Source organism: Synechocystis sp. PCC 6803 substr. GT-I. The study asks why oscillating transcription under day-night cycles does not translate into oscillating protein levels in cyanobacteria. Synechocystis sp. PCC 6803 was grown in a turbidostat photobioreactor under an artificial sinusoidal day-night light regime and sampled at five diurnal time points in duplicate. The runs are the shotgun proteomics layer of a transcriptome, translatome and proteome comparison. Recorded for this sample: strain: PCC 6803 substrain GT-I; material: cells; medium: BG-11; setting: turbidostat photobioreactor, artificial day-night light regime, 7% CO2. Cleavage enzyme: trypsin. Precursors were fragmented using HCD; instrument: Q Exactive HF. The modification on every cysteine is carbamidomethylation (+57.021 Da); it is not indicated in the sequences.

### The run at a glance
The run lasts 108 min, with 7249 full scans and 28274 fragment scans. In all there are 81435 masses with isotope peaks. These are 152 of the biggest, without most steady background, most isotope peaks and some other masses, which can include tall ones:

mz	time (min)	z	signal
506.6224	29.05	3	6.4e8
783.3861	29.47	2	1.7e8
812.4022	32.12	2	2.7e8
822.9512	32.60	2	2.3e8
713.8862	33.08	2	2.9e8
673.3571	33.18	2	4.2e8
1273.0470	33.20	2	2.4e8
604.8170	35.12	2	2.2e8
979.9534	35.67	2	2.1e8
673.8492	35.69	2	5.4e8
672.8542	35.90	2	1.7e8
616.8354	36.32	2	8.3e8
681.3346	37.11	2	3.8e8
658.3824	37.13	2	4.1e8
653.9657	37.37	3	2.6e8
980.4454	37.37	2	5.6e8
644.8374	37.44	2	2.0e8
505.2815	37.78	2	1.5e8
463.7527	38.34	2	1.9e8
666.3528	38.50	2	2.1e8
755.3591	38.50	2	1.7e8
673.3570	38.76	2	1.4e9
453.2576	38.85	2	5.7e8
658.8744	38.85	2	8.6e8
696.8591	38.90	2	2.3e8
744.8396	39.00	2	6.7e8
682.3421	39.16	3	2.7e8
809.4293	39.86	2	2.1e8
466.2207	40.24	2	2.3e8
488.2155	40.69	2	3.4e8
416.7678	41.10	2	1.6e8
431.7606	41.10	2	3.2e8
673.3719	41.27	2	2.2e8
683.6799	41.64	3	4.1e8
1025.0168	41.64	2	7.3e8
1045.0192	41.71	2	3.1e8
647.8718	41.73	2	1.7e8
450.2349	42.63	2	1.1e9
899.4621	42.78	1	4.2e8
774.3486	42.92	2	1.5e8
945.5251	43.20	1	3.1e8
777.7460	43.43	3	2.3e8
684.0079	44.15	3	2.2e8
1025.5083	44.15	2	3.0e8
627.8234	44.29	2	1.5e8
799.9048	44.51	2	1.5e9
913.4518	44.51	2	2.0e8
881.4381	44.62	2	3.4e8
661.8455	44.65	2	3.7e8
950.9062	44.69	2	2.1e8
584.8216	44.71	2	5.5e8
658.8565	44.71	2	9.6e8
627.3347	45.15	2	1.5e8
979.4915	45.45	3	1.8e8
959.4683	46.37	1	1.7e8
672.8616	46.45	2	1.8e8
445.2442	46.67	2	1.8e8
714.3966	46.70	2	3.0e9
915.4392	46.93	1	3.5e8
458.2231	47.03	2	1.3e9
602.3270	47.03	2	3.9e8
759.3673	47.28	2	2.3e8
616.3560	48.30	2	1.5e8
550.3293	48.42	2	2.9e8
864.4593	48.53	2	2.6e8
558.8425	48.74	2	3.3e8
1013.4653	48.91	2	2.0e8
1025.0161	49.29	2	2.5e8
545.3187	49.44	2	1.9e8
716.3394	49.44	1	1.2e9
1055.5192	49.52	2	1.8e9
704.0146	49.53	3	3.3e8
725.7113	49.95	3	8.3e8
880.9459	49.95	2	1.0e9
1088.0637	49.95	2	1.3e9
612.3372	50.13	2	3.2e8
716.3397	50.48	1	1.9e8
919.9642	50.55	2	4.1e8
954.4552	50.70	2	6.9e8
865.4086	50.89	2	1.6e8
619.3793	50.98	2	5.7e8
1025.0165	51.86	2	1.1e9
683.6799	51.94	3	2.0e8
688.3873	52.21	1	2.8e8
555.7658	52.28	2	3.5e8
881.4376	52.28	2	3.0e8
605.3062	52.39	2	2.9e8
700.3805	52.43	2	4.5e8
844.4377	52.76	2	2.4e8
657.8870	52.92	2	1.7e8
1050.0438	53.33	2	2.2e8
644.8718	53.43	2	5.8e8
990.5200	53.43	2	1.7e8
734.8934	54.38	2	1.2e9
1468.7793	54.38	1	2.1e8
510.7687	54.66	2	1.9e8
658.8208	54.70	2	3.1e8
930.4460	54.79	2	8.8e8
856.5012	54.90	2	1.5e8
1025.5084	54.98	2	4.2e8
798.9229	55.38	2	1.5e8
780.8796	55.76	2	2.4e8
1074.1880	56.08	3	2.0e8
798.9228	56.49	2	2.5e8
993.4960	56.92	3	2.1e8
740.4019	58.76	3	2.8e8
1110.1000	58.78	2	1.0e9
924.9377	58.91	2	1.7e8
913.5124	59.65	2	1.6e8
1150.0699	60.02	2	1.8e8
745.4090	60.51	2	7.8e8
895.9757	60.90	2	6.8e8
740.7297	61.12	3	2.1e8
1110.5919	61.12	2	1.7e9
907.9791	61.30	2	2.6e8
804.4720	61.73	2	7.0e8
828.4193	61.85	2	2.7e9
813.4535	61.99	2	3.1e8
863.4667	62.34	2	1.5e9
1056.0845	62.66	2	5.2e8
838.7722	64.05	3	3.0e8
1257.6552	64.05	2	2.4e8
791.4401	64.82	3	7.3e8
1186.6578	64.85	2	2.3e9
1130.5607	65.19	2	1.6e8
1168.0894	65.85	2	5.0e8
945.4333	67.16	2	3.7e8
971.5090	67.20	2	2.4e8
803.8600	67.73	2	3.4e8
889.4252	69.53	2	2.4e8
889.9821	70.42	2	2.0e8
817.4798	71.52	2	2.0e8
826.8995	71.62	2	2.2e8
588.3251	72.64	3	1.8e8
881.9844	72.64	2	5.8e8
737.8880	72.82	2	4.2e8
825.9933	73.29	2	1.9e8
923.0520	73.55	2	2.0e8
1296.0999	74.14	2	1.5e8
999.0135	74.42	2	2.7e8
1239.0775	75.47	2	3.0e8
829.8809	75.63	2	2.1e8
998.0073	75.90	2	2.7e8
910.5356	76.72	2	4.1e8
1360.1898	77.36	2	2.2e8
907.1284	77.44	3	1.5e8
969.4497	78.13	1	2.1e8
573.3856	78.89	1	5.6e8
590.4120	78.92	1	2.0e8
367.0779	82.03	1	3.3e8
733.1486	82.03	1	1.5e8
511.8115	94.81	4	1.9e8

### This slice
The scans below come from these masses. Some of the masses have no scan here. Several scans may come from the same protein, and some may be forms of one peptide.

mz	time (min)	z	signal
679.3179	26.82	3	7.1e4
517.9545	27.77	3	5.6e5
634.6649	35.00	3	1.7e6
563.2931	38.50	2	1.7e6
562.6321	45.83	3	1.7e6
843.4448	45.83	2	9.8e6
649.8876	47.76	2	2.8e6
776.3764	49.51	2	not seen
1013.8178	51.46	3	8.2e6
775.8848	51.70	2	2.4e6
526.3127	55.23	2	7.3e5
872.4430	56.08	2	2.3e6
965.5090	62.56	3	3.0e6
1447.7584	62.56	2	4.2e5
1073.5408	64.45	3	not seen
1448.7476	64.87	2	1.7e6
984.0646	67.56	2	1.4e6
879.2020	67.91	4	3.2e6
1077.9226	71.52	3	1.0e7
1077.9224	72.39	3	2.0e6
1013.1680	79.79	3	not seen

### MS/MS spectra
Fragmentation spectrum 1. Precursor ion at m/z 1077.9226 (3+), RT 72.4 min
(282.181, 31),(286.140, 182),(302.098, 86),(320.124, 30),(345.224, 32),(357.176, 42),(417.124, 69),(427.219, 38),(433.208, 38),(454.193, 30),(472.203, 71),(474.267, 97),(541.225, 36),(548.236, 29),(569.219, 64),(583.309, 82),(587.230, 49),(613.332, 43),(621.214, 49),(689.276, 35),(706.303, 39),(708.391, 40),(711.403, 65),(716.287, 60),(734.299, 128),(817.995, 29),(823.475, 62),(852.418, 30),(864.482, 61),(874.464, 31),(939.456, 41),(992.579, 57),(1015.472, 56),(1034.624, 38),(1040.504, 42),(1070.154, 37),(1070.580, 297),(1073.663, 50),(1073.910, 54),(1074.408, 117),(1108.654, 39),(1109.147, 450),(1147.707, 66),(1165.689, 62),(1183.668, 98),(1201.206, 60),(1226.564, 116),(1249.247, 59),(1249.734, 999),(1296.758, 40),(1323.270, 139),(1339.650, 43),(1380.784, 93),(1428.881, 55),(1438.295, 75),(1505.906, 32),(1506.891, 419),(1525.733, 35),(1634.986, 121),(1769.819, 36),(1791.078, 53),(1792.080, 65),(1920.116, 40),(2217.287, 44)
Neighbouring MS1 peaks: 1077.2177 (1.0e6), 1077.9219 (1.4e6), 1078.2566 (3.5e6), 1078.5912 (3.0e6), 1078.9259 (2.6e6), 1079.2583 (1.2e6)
Labelled peaks:
y3: 345.224
y4: 474.267
y8: 874.464
y10: 1070.580
y11: 1183.668
y12: 1296.758
y14: 1506.891
y15: 1634.986
y15(2+): 817.995
y17: 1791.078
y18: 1920.116
y21: 2217.287
y21(2+): 1109.147
y22(2+): 1165.689
y23(2+): 1201.206
y24(2+): 1249.734
y25(2+): 1323.270
y26(2+): 1380.784
y27(2+): 1438.295
b3: 286.140
b4: 357.176
b5: 472.203
b6: 587.230
b7: 734.299
b10: 1015.472
b5-18: 454.193
b6-18: 569.219
b7-18: 716.287
a7: 706.303
PAL internal: 282.181
DAD internal: 302.098
DADD internal: 417.124
PTVE internal: 427.219
PTVEGV internal: 583.309
y17 isotope: 1792.080
Rank 1: GLDADDFPALPTVEGVKPLLLPVATLN[Deamidated]EGLR
Posterior probability: 0.95
From: Beta sliding clamp (dnaN, P72856)

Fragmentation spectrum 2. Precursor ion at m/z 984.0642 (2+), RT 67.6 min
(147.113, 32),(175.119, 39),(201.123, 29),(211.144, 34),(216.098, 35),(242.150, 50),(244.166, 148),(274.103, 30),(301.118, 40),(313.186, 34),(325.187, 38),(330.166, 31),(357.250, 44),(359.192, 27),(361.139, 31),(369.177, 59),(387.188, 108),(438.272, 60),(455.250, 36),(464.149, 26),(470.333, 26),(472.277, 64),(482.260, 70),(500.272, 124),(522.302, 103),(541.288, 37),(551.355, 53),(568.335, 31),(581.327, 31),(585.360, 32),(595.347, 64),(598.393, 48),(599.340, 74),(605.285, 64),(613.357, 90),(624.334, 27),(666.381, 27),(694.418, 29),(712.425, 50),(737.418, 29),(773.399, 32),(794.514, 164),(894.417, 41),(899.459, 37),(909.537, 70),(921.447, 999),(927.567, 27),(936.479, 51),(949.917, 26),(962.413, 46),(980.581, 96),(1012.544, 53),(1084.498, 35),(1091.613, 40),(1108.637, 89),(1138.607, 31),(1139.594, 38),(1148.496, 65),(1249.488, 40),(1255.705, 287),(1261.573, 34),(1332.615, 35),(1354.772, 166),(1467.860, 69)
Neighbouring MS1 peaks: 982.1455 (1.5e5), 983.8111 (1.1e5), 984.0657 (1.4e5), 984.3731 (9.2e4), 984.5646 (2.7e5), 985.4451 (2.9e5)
Labelled peaks:
y1: 147.113
y2: 244.166
y3: 357.250
y4: 470.333
y5: 598.393
y7: 794.514
y8: 909.537
y9: 980.581
y10: 1108.637
y11: 1255.705
y12: 1354.772
y13: 1467.860
b4: 387.188
b5: 500.272
b6: 613.357
b7: 712.425
y10-17: 1091.613
b4-18: 369.177
b5-18: 482.260
b6-18: 595.347
b7-18: 694.418
a4: 359.192
a5: 472.277
a6: 585.360
LP internal: 211.144
QL internal: 242.150
GSE internal: 274.103
PVQ internal: 325.187
SEL internal: 330.166
PVQL internal: 438.272
PVQLL internal: 551.355
Rank 1: LGSELLVFQADPVQLLPK
Posterior probability: 0.99
From: Deoxyribodipyrimidine photo-lyase (phrA, Q55081)

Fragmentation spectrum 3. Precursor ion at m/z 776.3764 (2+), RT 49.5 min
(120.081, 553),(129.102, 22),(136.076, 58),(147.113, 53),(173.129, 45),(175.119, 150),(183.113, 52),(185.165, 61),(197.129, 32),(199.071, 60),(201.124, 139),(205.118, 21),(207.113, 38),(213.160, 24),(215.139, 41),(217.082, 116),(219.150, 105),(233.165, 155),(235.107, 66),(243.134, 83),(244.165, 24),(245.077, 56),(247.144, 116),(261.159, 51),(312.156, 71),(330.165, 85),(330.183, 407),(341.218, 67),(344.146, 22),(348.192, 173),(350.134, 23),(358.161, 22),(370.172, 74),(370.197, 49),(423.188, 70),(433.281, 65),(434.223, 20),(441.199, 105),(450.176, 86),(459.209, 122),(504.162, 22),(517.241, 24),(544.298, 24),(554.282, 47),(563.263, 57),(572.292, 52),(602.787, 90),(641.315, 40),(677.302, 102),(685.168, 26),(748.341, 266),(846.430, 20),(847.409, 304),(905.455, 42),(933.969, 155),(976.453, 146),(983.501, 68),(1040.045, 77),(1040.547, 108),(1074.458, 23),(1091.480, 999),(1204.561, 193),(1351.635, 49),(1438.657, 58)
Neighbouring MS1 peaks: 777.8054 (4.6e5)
Labelled peaks:
y1: 175.119
y3: 450.176
y4: 563.263
y5: 677.302
y6: 748.341
y7: 847.409
y8: 976.453
y9: 1091.480
y10: 1204.561
y10(2+): 602.787
y11: 1351.635
y12: 1438.657
b2: 201.124
b3: 348.192
y9-17: 1074.458
b2-18: 183.113
b3-18: 330.183
a2: 173.129
SF-28 internal: 207.113
N[Deamidated]E-28 internal: 217.082
FI-28 internal: 233.165
SF internal: 235.107
N[Deamidated]E internal: 245.077
FI internal: 261.159
N[Deamidated]EV internal: 344.146
IN[Deamidated]E internal: 358.161
F immonium: 120.081
Rank 1: ISFIN[Deamidated]EVANICDR
Posterior probability: 0.99
From: UDP-glucose 6-dehydrogenase (slr1299, P72834)

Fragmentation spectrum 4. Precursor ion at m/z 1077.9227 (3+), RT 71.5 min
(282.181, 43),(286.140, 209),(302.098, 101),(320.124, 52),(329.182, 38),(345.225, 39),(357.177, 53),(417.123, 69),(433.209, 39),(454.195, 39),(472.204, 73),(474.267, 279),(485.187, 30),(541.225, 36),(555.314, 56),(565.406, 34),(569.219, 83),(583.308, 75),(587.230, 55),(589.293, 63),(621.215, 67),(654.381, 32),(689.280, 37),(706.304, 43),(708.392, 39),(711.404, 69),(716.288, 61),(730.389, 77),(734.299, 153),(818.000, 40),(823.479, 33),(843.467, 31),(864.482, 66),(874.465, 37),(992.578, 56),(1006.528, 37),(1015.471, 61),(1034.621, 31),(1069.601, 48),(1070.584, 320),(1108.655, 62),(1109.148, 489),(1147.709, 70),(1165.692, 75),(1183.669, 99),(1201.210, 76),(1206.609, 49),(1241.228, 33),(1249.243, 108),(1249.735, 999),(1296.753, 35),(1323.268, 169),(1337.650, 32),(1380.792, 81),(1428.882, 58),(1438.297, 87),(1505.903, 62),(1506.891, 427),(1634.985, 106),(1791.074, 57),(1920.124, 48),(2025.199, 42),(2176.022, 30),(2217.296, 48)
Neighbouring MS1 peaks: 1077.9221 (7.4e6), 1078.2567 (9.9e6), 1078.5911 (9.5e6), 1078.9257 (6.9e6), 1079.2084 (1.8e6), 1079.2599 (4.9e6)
Same precursor as scan 1. Recurring here: scan 1's y21, y21(2+), y22(2+), y23(2+), y24(2+), y25(2+), y26(2+) and y27(2+).
Labelled peaks:
y3: 345.225
y4: 474.267
y5: 589.293
y8: 874.465
y10: 1070.584
y11: 1183.669
y12: 1296.753
y14: 1506.891
y15: 1634.985
y15(2+): 818.000
y17: 1791.074
y18: 1920.124
y21: 2217.296
y21(2+): 1109.148
y22(2+): 1165.692
y23(2+): 1201.210
y24(2+): 1249.735
y25(2+): 1323.268
y26(2+): 1380.792
y27(2+): 1438.297
b3: 286.140
b4: 357.177
b5: 472.204
b6: 587.230
b7: 734.299
b10: 1015.471
y24-17(2+): 1241.228
b5-18: 454.195
b6-18: 569.219
b7-18: 716.288
a4: 329.182
a7: 706.304
PAL internal: 282.181
DAD internal: 302.098
DADD internal: 417.123
PTVEGV internal: 583.308
Rank 1: GLDADDFPALPTVEGVKPLLLPVATLN[Deamidated]EGLR
Posterior probability: 0.99
From: Beta sliding clamp (dnaN, P72856)

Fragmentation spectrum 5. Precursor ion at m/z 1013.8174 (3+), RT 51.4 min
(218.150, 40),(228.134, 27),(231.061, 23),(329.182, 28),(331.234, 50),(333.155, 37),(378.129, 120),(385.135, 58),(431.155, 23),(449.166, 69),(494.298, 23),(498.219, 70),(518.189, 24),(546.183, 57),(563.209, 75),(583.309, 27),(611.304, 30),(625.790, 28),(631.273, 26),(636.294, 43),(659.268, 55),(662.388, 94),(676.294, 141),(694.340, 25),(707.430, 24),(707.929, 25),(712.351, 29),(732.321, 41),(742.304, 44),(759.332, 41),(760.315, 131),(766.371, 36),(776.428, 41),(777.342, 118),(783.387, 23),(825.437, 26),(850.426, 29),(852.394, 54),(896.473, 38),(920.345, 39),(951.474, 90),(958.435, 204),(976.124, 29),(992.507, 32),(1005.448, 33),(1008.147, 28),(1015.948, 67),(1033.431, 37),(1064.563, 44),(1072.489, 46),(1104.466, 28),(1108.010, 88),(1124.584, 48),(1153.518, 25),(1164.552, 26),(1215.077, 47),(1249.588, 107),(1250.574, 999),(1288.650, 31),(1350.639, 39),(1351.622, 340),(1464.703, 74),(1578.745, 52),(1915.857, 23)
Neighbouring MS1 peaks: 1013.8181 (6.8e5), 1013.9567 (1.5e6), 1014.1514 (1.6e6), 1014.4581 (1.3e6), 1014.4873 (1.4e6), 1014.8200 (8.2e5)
Labelled peaks:
y6: 636.294
y8: 850.426
y9: 951.474
y10: 1064.563
y12: 1288.650
y15(2+): 766.371
y17(2+): 852.394
y19: 1915.857
y19(2+): 958.435
y20(2+): 1015.948
y21(2+): 1072.489
y22(2+): 1108.010
y23(2+): 1164.552
y24(2+): 1215.077
y29(3+): 976.124
b5: 498.219
b6: 611.304
b7: 712.351
b8: 825.437
b9: 896.473
b11: 1124.584
b7-18: 694.340
a6: 583.309
p-17(3+): 1008.147
PDGD internal: 385.135
Rank 1: LPDGDITLAIDPDGDAGDSHLTTITSESGR
Posterior probability: 0.90
From: Beta sliding clamp (dnaN, P72856)

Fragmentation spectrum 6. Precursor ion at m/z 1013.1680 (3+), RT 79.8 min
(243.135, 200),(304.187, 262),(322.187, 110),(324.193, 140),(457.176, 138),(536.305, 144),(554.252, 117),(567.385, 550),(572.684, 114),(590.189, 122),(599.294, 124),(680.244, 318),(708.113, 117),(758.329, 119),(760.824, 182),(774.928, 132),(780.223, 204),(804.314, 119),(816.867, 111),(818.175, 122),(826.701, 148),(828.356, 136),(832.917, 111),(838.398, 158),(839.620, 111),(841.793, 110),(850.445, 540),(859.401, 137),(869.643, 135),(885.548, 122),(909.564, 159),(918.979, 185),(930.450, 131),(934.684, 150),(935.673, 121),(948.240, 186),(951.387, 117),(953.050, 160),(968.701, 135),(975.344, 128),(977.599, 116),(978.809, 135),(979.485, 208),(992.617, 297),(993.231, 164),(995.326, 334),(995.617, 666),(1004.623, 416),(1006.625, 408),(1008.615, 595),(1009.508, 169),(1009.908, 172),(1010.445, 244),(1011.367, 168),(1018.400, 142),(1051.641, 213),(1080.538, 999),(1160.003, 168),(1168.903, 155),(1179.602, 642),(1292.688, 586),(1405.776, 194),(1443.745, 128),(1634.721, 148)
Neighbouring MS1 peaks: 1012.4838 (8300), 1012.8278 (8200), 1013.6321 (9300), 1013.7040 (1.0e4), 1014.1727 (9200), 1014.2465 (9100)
Labelled peaks:
y4: 536.305
y6: 850.445
y7: 979.485
y8: 1080.538
y9: 1179.602
y10: 1292.688
y11: 1405.776
b2: 243.135
b6: 599.294
b9: 930.450
Rank 1: IESTPAM[Oxidation]LADQCDALILVTEWQEFLK
Posterior probability: 0.90
From: UDP-glucose 6-dehydrogenase (slr1299, P72834)

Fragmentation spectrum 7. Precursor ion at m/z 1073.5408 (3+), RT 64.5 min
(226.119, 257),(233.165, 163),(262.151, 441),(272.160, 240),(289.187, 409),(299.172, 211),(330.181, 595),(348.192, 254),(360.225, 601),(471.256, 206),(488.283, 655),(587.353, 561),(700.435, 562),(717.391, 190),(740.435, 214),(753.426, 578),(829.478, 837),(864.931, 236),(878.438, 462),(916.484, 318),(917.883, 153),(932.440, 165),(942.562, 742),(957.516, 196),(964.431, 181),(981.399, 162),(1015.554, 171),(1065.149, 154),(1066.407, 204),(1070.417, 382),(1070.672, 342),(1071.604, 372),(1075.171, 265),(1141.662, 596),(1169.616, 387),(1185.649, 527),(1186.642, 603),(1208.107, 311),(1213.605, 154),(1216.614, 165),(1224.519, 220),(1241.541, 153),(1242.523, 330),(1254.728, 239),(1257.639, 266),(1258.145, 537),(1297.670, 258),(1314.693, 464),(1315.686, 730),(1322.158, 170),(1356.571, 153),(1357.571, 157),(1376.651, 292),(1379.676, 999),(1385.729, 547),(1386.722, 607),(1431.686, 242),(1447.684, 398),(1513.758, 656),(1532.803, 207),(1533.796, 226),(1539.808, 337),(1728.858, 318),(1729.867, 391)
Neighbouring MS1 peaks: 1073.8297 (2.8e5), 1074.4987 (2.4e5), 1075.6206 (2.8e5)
Labelled peaks:
y2: 262.151
y7: 717.391
y9: 916.484
y10: 1015.554
y23(2+): 1208.107
y24(2+): 1257.639
y25(2+): 1322.158
y26(2+): 1379.676
b3: 348.192
b3-18: 330.181
b29-18(2+): 1513.758
y24(2+) isotope: 1258.145
Rank 1: ISFIN[Deamidated]EVANICDRVGADVTQVAQGIGLDSR
Posterior probability: 0.90
From: UDP-glucose 6-dehydrogenase (slr1299, P72834)

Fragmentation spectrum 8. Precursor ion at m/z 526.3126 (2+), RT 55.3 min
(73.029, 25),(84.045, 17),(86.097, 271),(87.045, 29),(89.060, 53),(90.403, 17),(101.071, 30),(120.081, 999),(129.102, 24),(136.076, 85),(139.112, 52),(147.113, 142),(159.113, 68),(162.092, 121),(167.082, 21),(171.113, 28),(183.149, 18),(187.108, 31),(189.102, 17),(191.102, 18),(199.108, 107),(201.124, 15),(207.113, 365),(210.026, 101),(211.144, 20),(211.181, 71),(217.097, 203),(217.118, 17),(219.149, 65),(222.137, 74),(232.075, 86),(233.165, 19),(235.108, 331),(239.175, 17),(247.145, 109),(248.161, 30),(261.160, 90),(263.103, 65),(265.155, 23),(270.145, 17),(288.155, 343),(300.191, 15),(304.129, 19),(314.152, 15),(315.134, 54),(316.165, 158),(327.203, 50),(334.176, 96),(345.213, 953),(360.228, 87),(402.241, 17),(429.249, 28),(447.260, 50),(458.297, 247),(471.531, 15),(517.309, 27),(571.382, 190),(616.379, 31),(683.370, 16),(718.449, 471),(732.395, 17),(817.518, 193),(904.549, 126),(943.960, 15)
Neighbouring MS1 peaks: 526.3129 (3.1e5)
Labelled peaks:
y1: 147.113
y2: 248.161
y3: 345.213
y4: 458.297
y5: 571.382
y6: 718.449
y7: 817.518
y8: 904.549
b2: 235.108
b3: 334.176
y1-18: 129.102
y3-18: 327.203
b2-18: 217.097
b3-18: 316.165
a2: 207.113
p-18(2+): 517.309
SV-28 internal: 159.113
PT-28 internal: 171.113
LP-28 internal: 183.149
SV internal: 187.108
PT internal: 199.108
LP internal: 211.144
VF-28 internal: 219.149
FI-28 internal: 233.165
VF internal: 247.145
FI internal: 261.160
VFI internal: 360.228
SVFI internal: 447.260
L/I immonium: 86.097
F immonium: 120.081
Rank 1: FSVFILPTK
Posterior probability: 0.99
From: Slr0697 protein (slr0697, Q55959)

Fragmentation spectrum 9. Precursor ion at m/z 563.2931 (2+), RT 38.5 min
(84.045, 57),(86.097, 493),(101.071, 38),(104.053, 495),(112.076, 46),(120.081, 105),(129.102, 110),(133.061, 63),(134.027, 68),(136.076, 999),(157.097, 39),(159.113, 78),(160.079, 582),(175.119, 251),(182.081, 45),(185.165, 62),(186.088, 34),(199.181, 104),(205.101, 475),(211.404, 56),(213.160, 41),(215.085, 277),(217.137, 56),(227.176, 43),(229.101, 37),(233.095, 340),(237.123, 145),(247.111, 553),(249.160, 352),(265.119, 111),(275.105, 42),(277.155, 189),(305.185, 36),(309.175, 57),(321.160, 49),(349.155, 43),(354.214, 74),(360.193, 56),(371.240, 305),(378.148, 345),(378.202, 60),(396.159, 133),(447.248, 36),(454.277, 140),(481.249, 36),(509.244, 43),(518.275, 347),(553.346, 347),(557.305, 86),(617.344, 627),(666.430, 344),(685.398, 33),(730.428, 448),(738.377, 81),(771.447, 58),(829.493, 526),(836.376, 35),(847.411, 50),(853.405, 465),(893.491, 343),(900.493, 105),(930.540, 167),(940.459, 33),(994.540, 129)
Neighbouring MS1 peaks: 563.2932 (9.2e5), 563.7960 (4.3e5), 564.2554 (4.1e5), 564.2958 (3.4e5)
Labelled peaks:
y1: 175.119
y3: 371.240
y4: 518.275
y5: 617.344
y5(2+): 309.175
y6: 730.428
y7: 893.491
y7(2+): 447.248
y8: 994.540
b2: 233.095
b3: 396.159
b4: 509.244
y3-17: 354.214
y4-64: 454.277
y5-64: 553.346
y6-64: 666.430
y7-64: 829.493
y8-64: 930.540
b2-18: 215.085
b3-18: 378.148
a2: 205.101
a4: 481.249
LV-28 internal: 185.165
LV internal: 213.160
TY-28 internal: 237.123
VM[Oxidation] internal: 247.111
YL-28 internal: 249.160
TY internal: 265.119
YL internal: 277.155
LVM[Oxidation] internal: 360.193
TYL internal: 378.202
L/I immonium: 86.097
M immonium: 104.053
Y immonium: 136.076
Rank 1: MTYLVM[Oxidation]PVR
Posterior probability: 0.99
From: Beta sliding clamp (dnaN, P72856)

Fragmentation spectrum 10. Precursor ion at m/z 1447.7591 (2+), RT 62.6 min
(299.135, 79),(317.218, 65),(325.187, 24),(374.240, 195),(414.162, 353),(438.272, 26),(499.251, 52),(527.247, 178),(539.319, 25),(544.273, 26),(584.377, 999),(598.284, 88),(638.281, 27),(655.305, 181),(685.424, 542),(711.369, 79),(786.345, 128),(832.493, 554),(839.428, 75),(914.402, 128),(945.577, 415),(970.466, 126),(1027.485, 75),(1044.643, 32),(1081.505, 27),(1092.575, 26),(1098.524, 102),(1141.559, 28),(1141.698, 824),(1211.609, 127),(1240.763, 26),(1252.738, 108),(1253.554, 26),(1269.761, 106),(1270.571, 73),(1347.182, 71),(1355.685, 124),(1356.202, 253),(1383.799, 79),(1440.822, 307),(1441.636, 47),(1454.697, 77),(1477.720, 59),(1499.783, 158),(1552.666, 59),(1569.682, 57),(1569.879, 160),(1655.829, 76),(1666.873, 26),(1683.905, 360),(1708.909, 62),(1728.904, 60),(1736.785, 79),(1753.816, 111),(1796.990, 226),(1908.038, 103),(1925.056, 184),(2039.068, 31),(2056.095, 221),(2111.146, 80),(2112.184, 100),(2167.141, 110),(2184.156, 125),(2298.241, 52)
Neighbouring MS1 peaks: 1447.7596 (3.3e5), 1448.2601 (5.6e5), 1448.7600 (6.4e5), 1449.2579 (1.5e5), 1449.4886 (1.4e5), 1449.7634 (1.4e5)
Labelled peaks:
y3: 317.218
y4: 374.240
y6: 584.377
y7: 685.424
y8: 832.493
y9: 945.577
y10: 1044.643
y11: 1141.698
y12: 1269.761
y13: 1383.799
y14: 1440.822
y16: 1683.905
y17: 1796.990
y18: 1925.056
y19: 2056.095
y20: 2184.156
y20(2+): 1092.575
y25(2+): 1355.685
b6: 598.284
b7: 711.369
b8: 839.428
b9: 970.466
b10: 1098.524
b11: 1211.609
b13: 1454.697
b16: 1753.816
y12-17: 1252.738
y16-17: 1666.873
y18-17: 1908.038
y19-17: 2039.068
y25-17(2+): 1347.182
b10-17: 1081.505
b16-17: 1736.785
PSN internal: 299.135
QPV internal: 325.187
PSND internal: 414.162
QPVI internal: 438.272
PSNDI internal: 527.247
PSNDIQ internal: 655.305
Rank 1: ALPSNDIQMQLNEGNQPVIFTPLGGLK
Posterior probability: 0.99
From: Beta sliding clamp (dnaN, P72856)

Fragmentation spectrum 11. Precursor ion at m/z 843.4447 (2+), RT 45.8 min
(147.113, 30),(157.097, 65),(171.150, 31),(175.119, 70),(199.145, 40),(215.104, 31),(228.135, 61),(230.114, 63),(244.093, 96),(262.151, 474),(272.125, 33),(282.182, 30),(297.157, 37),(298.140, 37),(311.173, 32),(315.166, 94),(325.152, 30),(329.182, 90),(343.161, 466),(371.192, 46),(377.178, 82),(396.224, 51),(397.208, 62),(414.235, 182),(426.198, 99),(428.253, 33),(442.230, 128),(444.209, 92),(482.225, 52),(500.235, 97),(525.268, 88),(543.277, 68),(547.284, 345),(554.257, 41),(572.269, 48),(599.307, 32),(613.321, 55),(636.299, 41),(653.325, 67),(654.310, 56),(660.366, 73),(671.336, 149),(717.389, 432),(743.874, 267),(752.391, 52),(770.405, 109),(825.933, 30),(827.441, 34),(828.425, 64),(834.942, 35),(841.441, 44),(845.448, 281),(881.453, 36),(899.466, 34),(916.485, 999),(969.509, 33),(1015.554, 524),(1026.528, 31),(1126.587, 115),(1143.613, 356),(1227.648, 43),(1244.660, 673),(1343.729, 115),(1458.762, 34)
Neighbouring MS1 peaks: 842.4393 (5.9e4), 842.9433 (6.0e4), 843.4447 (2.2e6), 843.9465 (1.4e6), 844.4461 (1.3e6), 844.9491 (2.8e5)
Compared with scan 7, this peptide measures about 1532.73 Da lighter. Recurring here: scan 7's y2, y7, y9 and y10.
Labelled peaks:
y1: 175.119
y2: 262.151
y3: 377.178
y5: 547.284
y6: 660.366
y7: 717.389
y8: 845.448
y9: 916.485
y10: 1015.554
y11: 1143.613
y12: 1244.660
y13: 1343.729
y14: 1458.762
b2: 157.097
b3: 228.135
b4: 343.161
b5: 442.230
b6: 543.277
b7: 671.336
b8: 770.405
b9: 841.441
b10: 969.509
b11: 1026.528
y8-18: 827.441
y8-17: 828.425
y9-17: 899.466
y11-17: 1126.587
b4-18: 325.152
b6-18: 525.268
b7-18: 653.325
b7-17: 654.310
b8-18: 752.391
a4: 315.166
a5: 414.235
DV internal: 215.104
TQ internal: 230.114
GAD internal: 244.093
VTQ-18 internal: 311.173
VTQ internal: 329.182
VTQV internal: 428.253
DVTQ internal: 444.209
Rank 1: VGADVTQVAQGIGLDSR
Posterior probability: 0.99
From: UDP-glucose 6-dehydrogenase (slr1299, P72834)

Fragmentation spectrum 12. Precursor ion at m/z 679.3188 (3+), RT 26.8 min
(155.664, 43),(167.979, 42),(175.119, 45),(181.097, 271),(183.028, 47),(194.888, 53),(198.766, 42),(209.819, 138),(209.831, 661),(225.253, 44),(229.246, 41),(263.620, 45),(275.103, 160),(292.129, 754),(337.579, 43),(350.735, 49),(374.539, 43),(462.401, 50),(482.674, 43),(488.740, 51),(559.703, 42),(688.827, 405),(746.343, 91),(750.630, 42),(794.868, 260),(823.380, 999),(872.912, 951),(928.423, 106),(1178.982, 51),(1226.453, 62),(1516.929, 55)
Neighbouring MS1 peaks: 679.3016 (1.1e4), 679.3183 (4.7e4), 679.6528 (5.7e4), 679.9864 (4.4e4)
Labelled peaks:
y1: 175.119
y8(2+): 488.740
y13(2+): 688.827
y14(2+): 746.343
y15(2+): 794.868
y16(2+): 823.380
y17(2+): 872.912
b2: 292.129
b2-17: 275.103
b10-18: 928.423
Rank 1: YQVGPDSAGANPGPACYRR
Posterior probability: 0.90
From: Slr0697 protein (slr0697, Q55959)

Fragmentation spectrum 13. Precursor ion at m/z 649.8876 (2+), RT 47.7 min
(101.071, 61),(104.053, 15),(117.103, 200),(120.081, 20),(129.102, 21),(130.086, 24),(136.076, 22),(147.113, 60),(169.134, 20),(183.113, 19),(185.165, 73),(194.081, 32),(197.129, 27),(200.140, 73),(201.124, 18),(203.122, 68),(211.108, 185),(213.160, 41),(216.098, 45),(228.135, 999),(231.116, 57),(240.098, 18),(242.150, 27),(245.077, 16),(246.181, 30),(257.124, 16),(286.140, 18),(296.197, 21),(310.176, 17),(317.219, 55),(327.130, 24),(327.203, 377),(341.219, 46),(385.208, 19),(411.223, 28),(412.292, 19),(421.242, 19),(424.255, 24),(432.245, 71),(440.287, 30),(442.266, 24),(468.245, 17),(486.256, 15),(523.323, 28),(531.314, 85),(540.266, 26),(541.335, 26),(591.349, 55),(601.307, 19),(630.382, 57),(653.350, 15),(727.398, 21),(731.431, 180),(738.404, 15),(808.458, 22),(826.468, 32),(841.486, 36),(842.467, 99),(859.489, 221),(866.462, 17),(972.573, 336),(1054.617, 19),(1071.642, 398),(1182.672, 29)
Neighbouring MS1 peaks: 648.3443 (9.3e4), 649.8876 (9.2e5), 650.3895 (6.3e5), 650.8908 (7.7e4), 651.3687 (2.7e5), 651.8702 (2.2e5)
Labelled peaks:
y1: 147.113
y2: 246.181
y3: 317.219
y4: 432.245
y5: 531.314
y6: 630.382
y7: 731.431
y8: 859.489
y9: 972.573
y10: 1071.642
b2: 228.135
b3: 327.203
b4: 440.287
y1-18: 129.102
y1-17: 130.086
y8-18: 841.486
y8-17: 842.467
y8-18(2+): 421.242
y10-17: 1054.617
y11-17: 1182.672
y11-18(2+): 591.349
b2-17: 211.108
b3-17: 310.176
a2: 200.140
a4: 412.292
TV-18 internal: 183.113
VI-28 internal: 185.165
TV internal: 201.124
VI internal: 213.160
IQ internal: 242.150
VDA internal: 286.140
QVI internal: 341.219
VVDA internal: 385.208
VIQT internal: 442.266
Q immonium: 101.071
Rank 1: VQVIQTVVDAVK
Posterior probability: 0.99
From: Slr1363 protein (slr1363, P73537)

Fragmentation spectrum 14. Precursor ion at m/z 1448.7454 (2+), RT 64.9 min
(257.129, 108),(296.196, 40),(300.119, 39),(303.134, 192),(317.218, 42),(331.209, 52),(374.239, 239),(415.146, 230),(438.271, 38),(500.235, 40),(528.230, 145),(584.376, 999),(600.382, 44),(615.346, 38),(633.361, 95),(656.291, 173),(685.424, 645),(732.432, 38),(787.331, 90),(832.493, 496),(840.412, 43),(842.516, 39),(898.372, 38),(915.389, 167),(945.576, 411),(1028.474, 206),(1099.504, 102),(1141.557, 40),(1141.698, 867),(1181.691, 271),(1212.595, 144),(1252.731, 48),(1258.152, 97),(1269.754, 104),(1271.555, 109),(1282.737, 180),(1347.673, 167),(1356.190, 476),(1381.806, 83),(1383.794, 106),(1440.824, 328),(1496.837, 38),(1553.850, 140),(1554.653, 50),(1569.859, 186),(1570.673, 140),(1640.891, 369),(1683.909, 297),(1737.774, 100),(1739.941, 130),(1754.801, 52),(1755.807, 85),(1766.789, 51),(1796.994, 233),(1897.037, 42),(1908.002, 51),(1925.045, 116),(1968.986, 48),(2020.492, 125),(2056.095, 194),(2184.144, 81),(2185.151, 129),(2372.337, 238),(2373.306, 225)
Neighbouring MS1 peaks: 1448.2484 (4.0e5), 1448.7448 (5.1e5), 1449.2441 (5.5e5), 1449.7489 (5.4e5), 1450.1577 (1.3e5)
Labelled peaks:
y3: 317.218
y4: 374.239
y6: 584.376
y7: 685.424
y8: 832.493
y9: 945.576
y11: 1141.698
y12: 1269.754
y13: 1383.794
y14: 1440.824
y15: 1569.859
y16: 1683.909
y17: 1796.994
y18: 1925.045
y19: 2056.095
y20: 2184.144
y25(2+): 1356.190
b8: 840.412
b10: 1099.504
b11: 1212.595
b16: 1754.801
y12-17: 1252.731
y18-17: 1908.002
y25-17(2+): 1347.673
b16-17: 1737.774
PSN[Deamidated] internal: 300.119
PSN[Deamidated]D internal: 415.146
QPVI internal: 438.271
PSN[Deamidated]DI internal: 528.230
PSN[Deamidated]DIQ internal: 656.291
b16 isotope: 1755.807
y20 isotope: 2185.151
Rank 1: ALPSN[Deamidated]DIQMQLNEGNQPVIFTPLGGLK picked at isotope +1
Posterior probability: 0.75
Other contenders: ALPSNDIQ[Deamidated]MQLNEGNQPVIFTPLGGLK picked at isotope +1 (prob. 0.15)
From: Beta sliding clamp (dnaN, P72856)

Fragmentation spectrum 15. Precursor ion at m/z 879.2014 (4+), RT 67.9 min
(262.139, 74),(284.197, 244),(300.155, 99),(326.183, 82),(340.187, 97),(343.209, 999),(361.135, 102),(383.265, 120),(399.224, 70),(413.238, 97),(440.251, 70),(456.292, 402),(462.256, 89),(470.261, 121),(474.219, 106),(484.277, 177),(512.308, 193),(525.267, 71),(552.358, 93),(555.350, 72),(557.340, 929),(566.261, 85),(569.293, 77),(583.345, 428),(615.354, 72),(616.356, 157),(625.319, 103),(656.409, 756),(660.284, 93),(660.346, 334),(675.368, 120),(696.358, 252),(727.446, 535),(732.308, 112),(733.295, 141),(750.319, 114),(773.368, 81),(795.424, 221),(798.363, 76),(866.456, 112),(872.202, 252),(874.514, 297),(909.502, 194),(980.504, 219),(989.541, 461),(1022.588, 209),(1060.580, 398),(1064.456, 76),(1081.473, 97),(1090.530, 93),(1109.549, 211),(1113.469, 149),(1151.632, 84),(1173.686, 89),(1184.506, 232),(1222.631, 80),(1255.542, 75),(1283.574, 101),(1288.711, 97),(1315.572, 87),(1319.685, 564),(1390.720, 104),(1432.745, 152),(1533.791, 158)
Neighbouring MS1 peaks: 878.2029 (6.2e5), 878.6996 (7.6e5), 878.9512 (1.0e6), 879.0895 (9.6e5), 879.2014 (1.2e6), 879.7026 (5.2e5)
Labelled peaks:
y3: 343.209
y4: 456.292
y5: 557.340
y6: 656.409
y7: 727.446
y8: 874.514
y9: 989.541
y10: 1060.580
y14: 1432.745
y15: 1533.791
b3: 284.197
b4: 383.265
b5: 512.308
b6: 583.345
b9: 909.502
b10: 1022.588
b11: 1151.632
y3-17: 326.183
a6: 555.350
VEA internal: 300.155
TGSD internal: 361.135
AVVE internal: 399.224
EAVI internal: 413.238
PTQI internal: 440.251
PTQIE internal: 569.293
Rank 1: LAVVEAPTQIENDEGEAVITGSDLADFAVTIPAR picked at isotope +2
Posterior probability: 0.98
From: Beta sliding clamp (dnaN, P72856)

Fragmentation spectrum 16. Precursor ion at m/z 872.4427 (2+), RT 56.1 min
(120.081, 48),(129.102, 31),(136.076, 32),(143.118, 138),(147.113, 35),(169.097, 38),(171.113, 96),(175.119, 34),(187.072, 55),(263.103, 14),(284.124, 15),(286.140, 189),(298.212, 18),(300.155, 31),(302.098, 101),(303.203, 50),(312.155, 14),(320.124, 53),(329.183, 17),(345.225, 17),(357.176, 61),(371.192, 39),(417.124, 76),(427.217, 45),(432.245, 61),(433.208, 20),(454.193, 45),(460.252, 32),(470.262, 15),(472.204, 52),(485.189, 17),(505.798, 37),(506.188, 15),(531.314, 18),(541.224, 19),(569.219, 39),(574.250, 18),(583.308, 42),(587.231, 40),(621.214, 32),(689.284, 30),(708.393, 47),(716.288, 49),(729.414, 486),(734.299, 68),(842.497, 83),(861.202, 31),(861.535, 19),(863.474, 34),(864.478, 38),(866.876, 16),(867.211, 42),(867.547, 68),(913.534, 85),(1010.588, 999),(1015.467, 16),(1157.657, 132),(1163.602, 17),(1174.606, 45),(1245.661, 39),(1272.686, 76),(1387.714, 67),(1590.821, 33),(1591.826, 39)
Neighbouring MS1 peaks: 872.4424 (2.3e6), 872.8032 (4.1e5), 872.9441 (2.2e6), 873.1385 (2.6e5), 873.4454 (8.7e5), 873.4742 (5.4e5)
Compared with scan 1, this peptide measures about 1487.88 Da lighter. Shared peaks include that scan's b3, b4, b5, b6, b7 and b10. Moved by the same mass, divided by the ion's charge: that scan's y15 to 147.113 (y1 here), y17 to 303.203 (y3 here), y18 to 432.245 (y4 here), y21 to 729.414 (y7 here), y24(2+) to 505.798 (y10(2+) here).
Labelled peaks:
y1: 147.113
y3: 303.203
y4: 432.245
y5: 531.314
y7: 729.414
y8: 842.497
y9: 913.534
y10: 1010.588
y10(2+): 505.798
y11: 1157.657
y12: 1272.686
y13: 1387.714
b2: 171.113
b3: 286.140
b4: 357.176
b5: 472.204
b6: 587.231
b7: 734.299
b10: 1015.467
y1-18: 129.102
b5-18: 454.193
b6-18: 569.219
b7-18: 716.288
a2: 143.118
a4: 329.183
PA internal: 169.097
DA internal: 187.072
DF internal: 263.103
LDA internal: 300.155
DAD internal: 302.098
DADD internal: 417.124
PTVE internal: 427.217
PTVEGV internal: 583.308
F immonium: 120.081
Rank 1: GLDADDFPALPTVEGVK
Posterior probability: 0.99
From: Beta sliding clamp (dnaN, P72856)

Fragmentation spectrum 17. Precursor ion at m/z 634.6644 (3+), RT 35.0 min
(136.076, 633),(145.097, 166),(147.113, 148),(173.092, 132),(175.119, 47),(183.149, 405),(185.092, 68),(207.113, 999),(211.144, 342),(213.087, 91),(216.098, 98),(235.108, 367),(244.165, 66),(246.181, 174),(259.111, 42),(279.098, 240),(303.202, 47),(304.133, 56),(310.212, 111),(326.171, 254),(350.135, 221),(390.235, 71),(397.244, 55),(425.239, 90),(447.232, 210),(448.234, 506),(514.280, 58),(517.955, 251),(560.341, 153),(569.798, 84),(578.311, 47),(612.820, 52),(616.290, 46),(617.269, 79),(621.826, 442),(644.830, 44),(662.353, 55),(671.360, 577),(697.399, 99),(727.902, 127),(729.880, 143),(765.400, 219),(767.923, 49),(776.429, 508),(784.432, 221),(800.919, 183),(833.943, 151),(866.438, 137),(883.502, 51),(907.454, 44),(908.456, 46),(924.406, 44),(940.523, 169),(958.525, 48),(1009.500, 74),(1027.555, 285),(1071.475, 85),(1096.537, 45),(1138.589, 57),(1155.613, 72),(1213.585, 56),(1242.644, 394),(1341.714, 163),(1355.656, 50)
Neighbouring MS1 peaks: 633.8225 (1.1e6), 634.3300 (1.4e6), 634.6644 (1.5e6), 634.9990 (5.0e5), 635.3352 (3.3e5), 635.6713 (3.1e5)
Labelled peaks:
y1: 147.113
y2: 246.181
y3: 303.202
y4: 390.235
y6: 560.341
y7: 697.399
y8: 784.432
y9: 883.502
y10: 940.523
y11: 1027.555
y11(2+): 514.280
y12: 1155.613
y12(2+): 578.311
y13: 1242.644
y13(2+): 621.826
y14: 1341.714
y14(2+): 671.360
y15(2+): 727.902
y16(2+): 776.429
y16(3+): 517.955
y17(2+): 833.943
b2: 235.108
b3: 350.135
y12-17: 1138.589
y12-17(2+): 569.798
y13-18(2+): 612.820
y14-18(2+): 662.353
a2: 207.113
PI-28 internal: 183.149
DP-28 internal: 185.092
PI internal: 211.144
DP internal: 213.087
SQ internal: 216.098
YD internal: 279.098
PIV internal: 310.212
DPI internal: 326.171
PIVS internal: 397.244
DPIV internal: 425.239
Y immonium: 136.076
Rank 1: AYDPIVSQSGVSHGLSGVK picked at isotope +1
Posterior probability: 0.99
From: UDP-glucose 6-dehydrogenase (slr1299, P72834)

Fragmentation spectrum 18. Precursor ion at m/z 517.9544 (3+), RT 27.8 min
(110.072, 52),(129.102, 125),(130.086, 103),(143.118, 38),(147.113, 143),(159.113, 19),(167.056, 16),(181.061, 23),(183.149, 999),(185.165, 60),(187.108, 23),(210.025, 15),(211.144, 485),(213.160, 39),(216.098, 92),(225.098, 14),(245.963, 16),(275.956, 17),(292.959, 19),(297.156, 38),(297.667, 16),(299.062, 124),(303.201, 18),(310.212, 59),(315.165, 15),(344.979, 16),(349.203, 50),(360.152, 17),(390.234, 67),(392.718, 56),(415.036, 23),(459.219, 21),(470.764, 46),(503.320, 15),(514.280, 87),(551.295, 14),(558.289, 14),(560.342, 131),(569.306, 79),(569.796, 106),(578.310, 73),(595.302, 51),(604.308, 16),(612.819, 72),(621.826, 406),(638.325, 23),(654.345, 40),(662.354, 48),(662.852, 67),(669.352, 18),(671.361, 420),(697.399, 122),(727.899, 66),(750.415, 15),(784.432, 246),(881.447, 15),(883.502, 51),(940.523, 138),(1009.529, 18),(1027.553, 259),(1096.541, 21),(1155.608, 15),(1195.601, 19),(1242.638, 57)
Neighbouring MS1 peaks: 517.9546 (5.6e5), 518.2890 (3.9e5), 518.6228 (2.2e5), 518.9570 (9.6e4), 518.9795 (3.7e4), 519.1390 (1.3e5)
Labelled peaks:
y1: 147.113
y3: 303.201
y4: 390.234
y5: 503.320
y6: 560.342
y7: 697.399
y7(2+): 349.203
y8: 784.432
y8(2+): 392.718
y9: 883.502
y10: 940.523
y10(2+): 470.764
y11: 1027.553
y11(2+): 514.280
y12: 1155.608
y12(2+): 578.310
y13: 1242.638
y13(2+): 621.826
y14(2+): 671.361
y15(2+): 727.899
b2: 211.144
b3: 310.212
b7: 669.352
y1-18: 129.102
y1-17: 130.086
y4-17(2+): 187.108
y12-18(2+): 569.306
y12-17(2+): 569.796
y13-18(2+): 612.819
y14-18(2+): 662.354
y14-17(2+): 662.852
b6-17: 595.302
b8-18: 750.415
a2: 183.149
IV-28 internal: 185.165
IV internal: 213.160
SQ internal: 216.098
SH internal: 225.098
VSQ-18 internal: 297.156
VSQ internal: 315.165
SQSG internal: 360.152
H immonium: 110.072
Rank 1: PIVSQSGVSHGLSGVK
Posterior probability: 0.99
From: UDP-glucose 6-dehydrogenase (slr1299, P72834)

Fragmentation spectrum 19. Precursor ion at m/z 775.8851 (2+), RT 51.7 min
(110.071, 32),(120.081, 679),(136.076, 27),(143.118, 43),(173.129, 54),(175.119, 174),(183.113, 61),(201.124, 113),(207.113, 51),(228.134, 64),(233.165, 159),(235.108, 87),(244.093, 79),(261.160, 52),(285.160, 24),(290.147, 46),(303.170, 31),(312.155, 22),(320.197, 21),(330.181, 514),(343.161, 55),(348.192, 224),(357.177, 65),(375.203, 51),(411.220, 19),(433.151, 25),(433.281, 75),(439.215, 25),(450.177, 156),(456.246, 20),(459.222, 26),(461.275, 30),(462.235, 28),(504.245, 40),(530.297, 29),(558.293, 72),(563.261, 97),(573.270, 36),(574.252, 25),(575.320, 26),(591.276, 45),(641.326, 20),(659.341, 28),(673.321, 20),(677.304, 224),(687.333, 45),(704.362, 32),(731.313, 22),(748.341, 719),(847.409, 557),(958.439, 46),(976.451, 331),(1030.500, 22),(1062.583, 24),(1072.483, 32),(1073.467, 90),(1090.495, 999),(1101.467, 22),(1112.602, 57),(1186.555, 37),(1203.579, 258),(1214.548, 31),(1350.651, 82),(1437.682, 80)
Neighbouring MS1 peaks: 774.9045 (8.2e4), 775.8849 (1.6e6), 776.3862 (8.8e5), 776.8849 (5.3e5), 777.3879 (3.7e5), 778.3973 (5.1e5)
Compared with scan 3, this peptide measures about 0.98 Da lighter. Recurring here: scan 3's b3, y1, y3, y4, y5, y6, y7 and y8. Moved by the same mass: scan 3's y9 to 1090.495, y10 to 1203.579, y11 to 1350.651, y12 to 1437.682.
Labelled peaks:
y1: 175.119
y2: 290.147
y3: 450.177
y4: 563.261
y5: 677.304
y6: 748.341
y7: 847.409
y8: 976.451
y9: 1090.495
y10: 1203.579
y11: 1350.651
y12: 1437.682
b2: 201.124
b3: 348.192
b4: 461.275
b5: 575.320
b6: 704.362
y3-17: 433.151
y6-17: 731.313
y8-18: 958.439
y9-18: 1072.483
y9-17: 1073.467
y10-17: 1186.555
b2-18: 183.113
b3-18: 330.181
b5-17: 558.293
b6-17: 687.333
a2: 173.129
a3: 320.197
a4: 433.281
SF-28 internal: 207.113
IN internal: 228.134
FI-28 internal: 233.165
SF internal: 235.108
NE internal: 244.093
FI internal: 261.160
NEV internal: 343.161
INE internal: 357.177
FIN internal: 375.203
INEV internal: 456.246
SFIN internal: 462.235
FINE internal: 504.245
F immonium: 120.081
Rank 1: ISFINEVANICDR
Posterior probability: 0.99
From: UDP-glucose 6-dehydrogenase (slr1299, P72834)

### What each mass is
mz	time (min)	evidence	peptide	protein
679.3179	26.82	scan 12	YQVGPDSAGANPGPACYRR	Slr0697 protein (Q55959)
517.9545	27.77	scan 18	PIVSQSGVSHGLSGVK	UDP-glucose 6-dehydrogenase (P72834)
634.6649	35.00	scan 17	AYDPIVSQSGVSHGLSGVK picked at isotope +1	UDP-glucose 6-dehydrogenase (P72834)
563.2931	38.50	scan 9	MTYLVM[Oxidation]PVR	dnaN
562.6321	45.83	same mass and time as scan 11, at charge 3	VGADVTQVAQGIGLDSR	UDP-glucose 6-dehydrogenase (P72834)
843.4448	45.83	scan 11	VGADVTQVAQGIGLDSR	UDP-glucose 6-dehydrogenase (P72834)
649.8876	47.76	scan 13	VQVIQTVVDAVK	Slr1363 protein (P73537)
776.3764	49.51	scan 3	ISFIN[Deamidated]EVANICDR	UDP-glucose 6-dehydrogenase (P72834)
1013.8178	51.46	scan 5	LPDGDITLAIDPDGDAGDSHLTTITSESGR	dnaN
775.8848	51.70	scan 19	ISFINEVANICDR	UDP-glucose 6-dehydrogenase (P72834)
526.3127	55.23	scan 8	FSVFILPTK	Slr0697 protein (Q55959)
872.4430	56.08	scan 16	GLDADDFPALPTVEGVK	dnaN
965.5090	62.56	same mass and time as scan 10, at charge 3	ALPSNDIQMQLNEGNQPVIFTPLGGLK	dnaN
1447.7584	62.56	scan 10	ALPSNDIQMQLNEGNQPVIFTPLGGLK	dnaN
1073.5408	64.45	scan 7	ISFIN[Deamidated]EVANICDRVGADVTQVAQGIGLDSR	UDP-glucose 6-dehydrogenase (P72834)
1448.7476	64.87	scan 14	ALPSN[Deamidated]DIQMQLNEGNQPVIFTPLGGLK picked at isotope +1 (uncertain)	dnaN
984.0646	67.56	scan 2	LGSELLVFQADPVQLLPK	phrA
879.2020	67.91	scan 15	LAVVEAPTQIENDEGEAVITGSDLADFAVTIPAR picked at isotope +2	dnaN
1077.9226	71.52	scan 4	GLDADDFPALPTVEGVKPLLLPVATLN[Deamidated]EGLR	dnaN
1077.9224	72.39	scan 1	GLDADDFPALPTVEGVKPLLLPVATLN[Deamidated]EGLR	dnaN
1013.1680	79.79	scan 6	IESTPAM[Oxidation]LADQCDALILVTEWQEFLK	UDP-glucose 6-dehydrogenase (P72834)

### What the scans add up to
- Scans 1, 4, 5, 9, 10, 14, 15 and 16: 6 peptides of Beta sliding clamp (dnaN, P72856). These scans cover residues 83-112, 117-147, 184-217 and 353-388 of its 391 residues.
- Scans 3, 6, 7, 11, 17, 18 and 19: 6 peptides of UDP-glucose 6-dehydrogenase (slr1299, P72834). These scans cover residues 237-266 and 369-413 of its 453 residues.
- Scans 8 and 12: 2 peptides of Slr0697 protein (slr0697, Q55959). These scans cover residues 34-42 and 354-372 of its 1252 residues.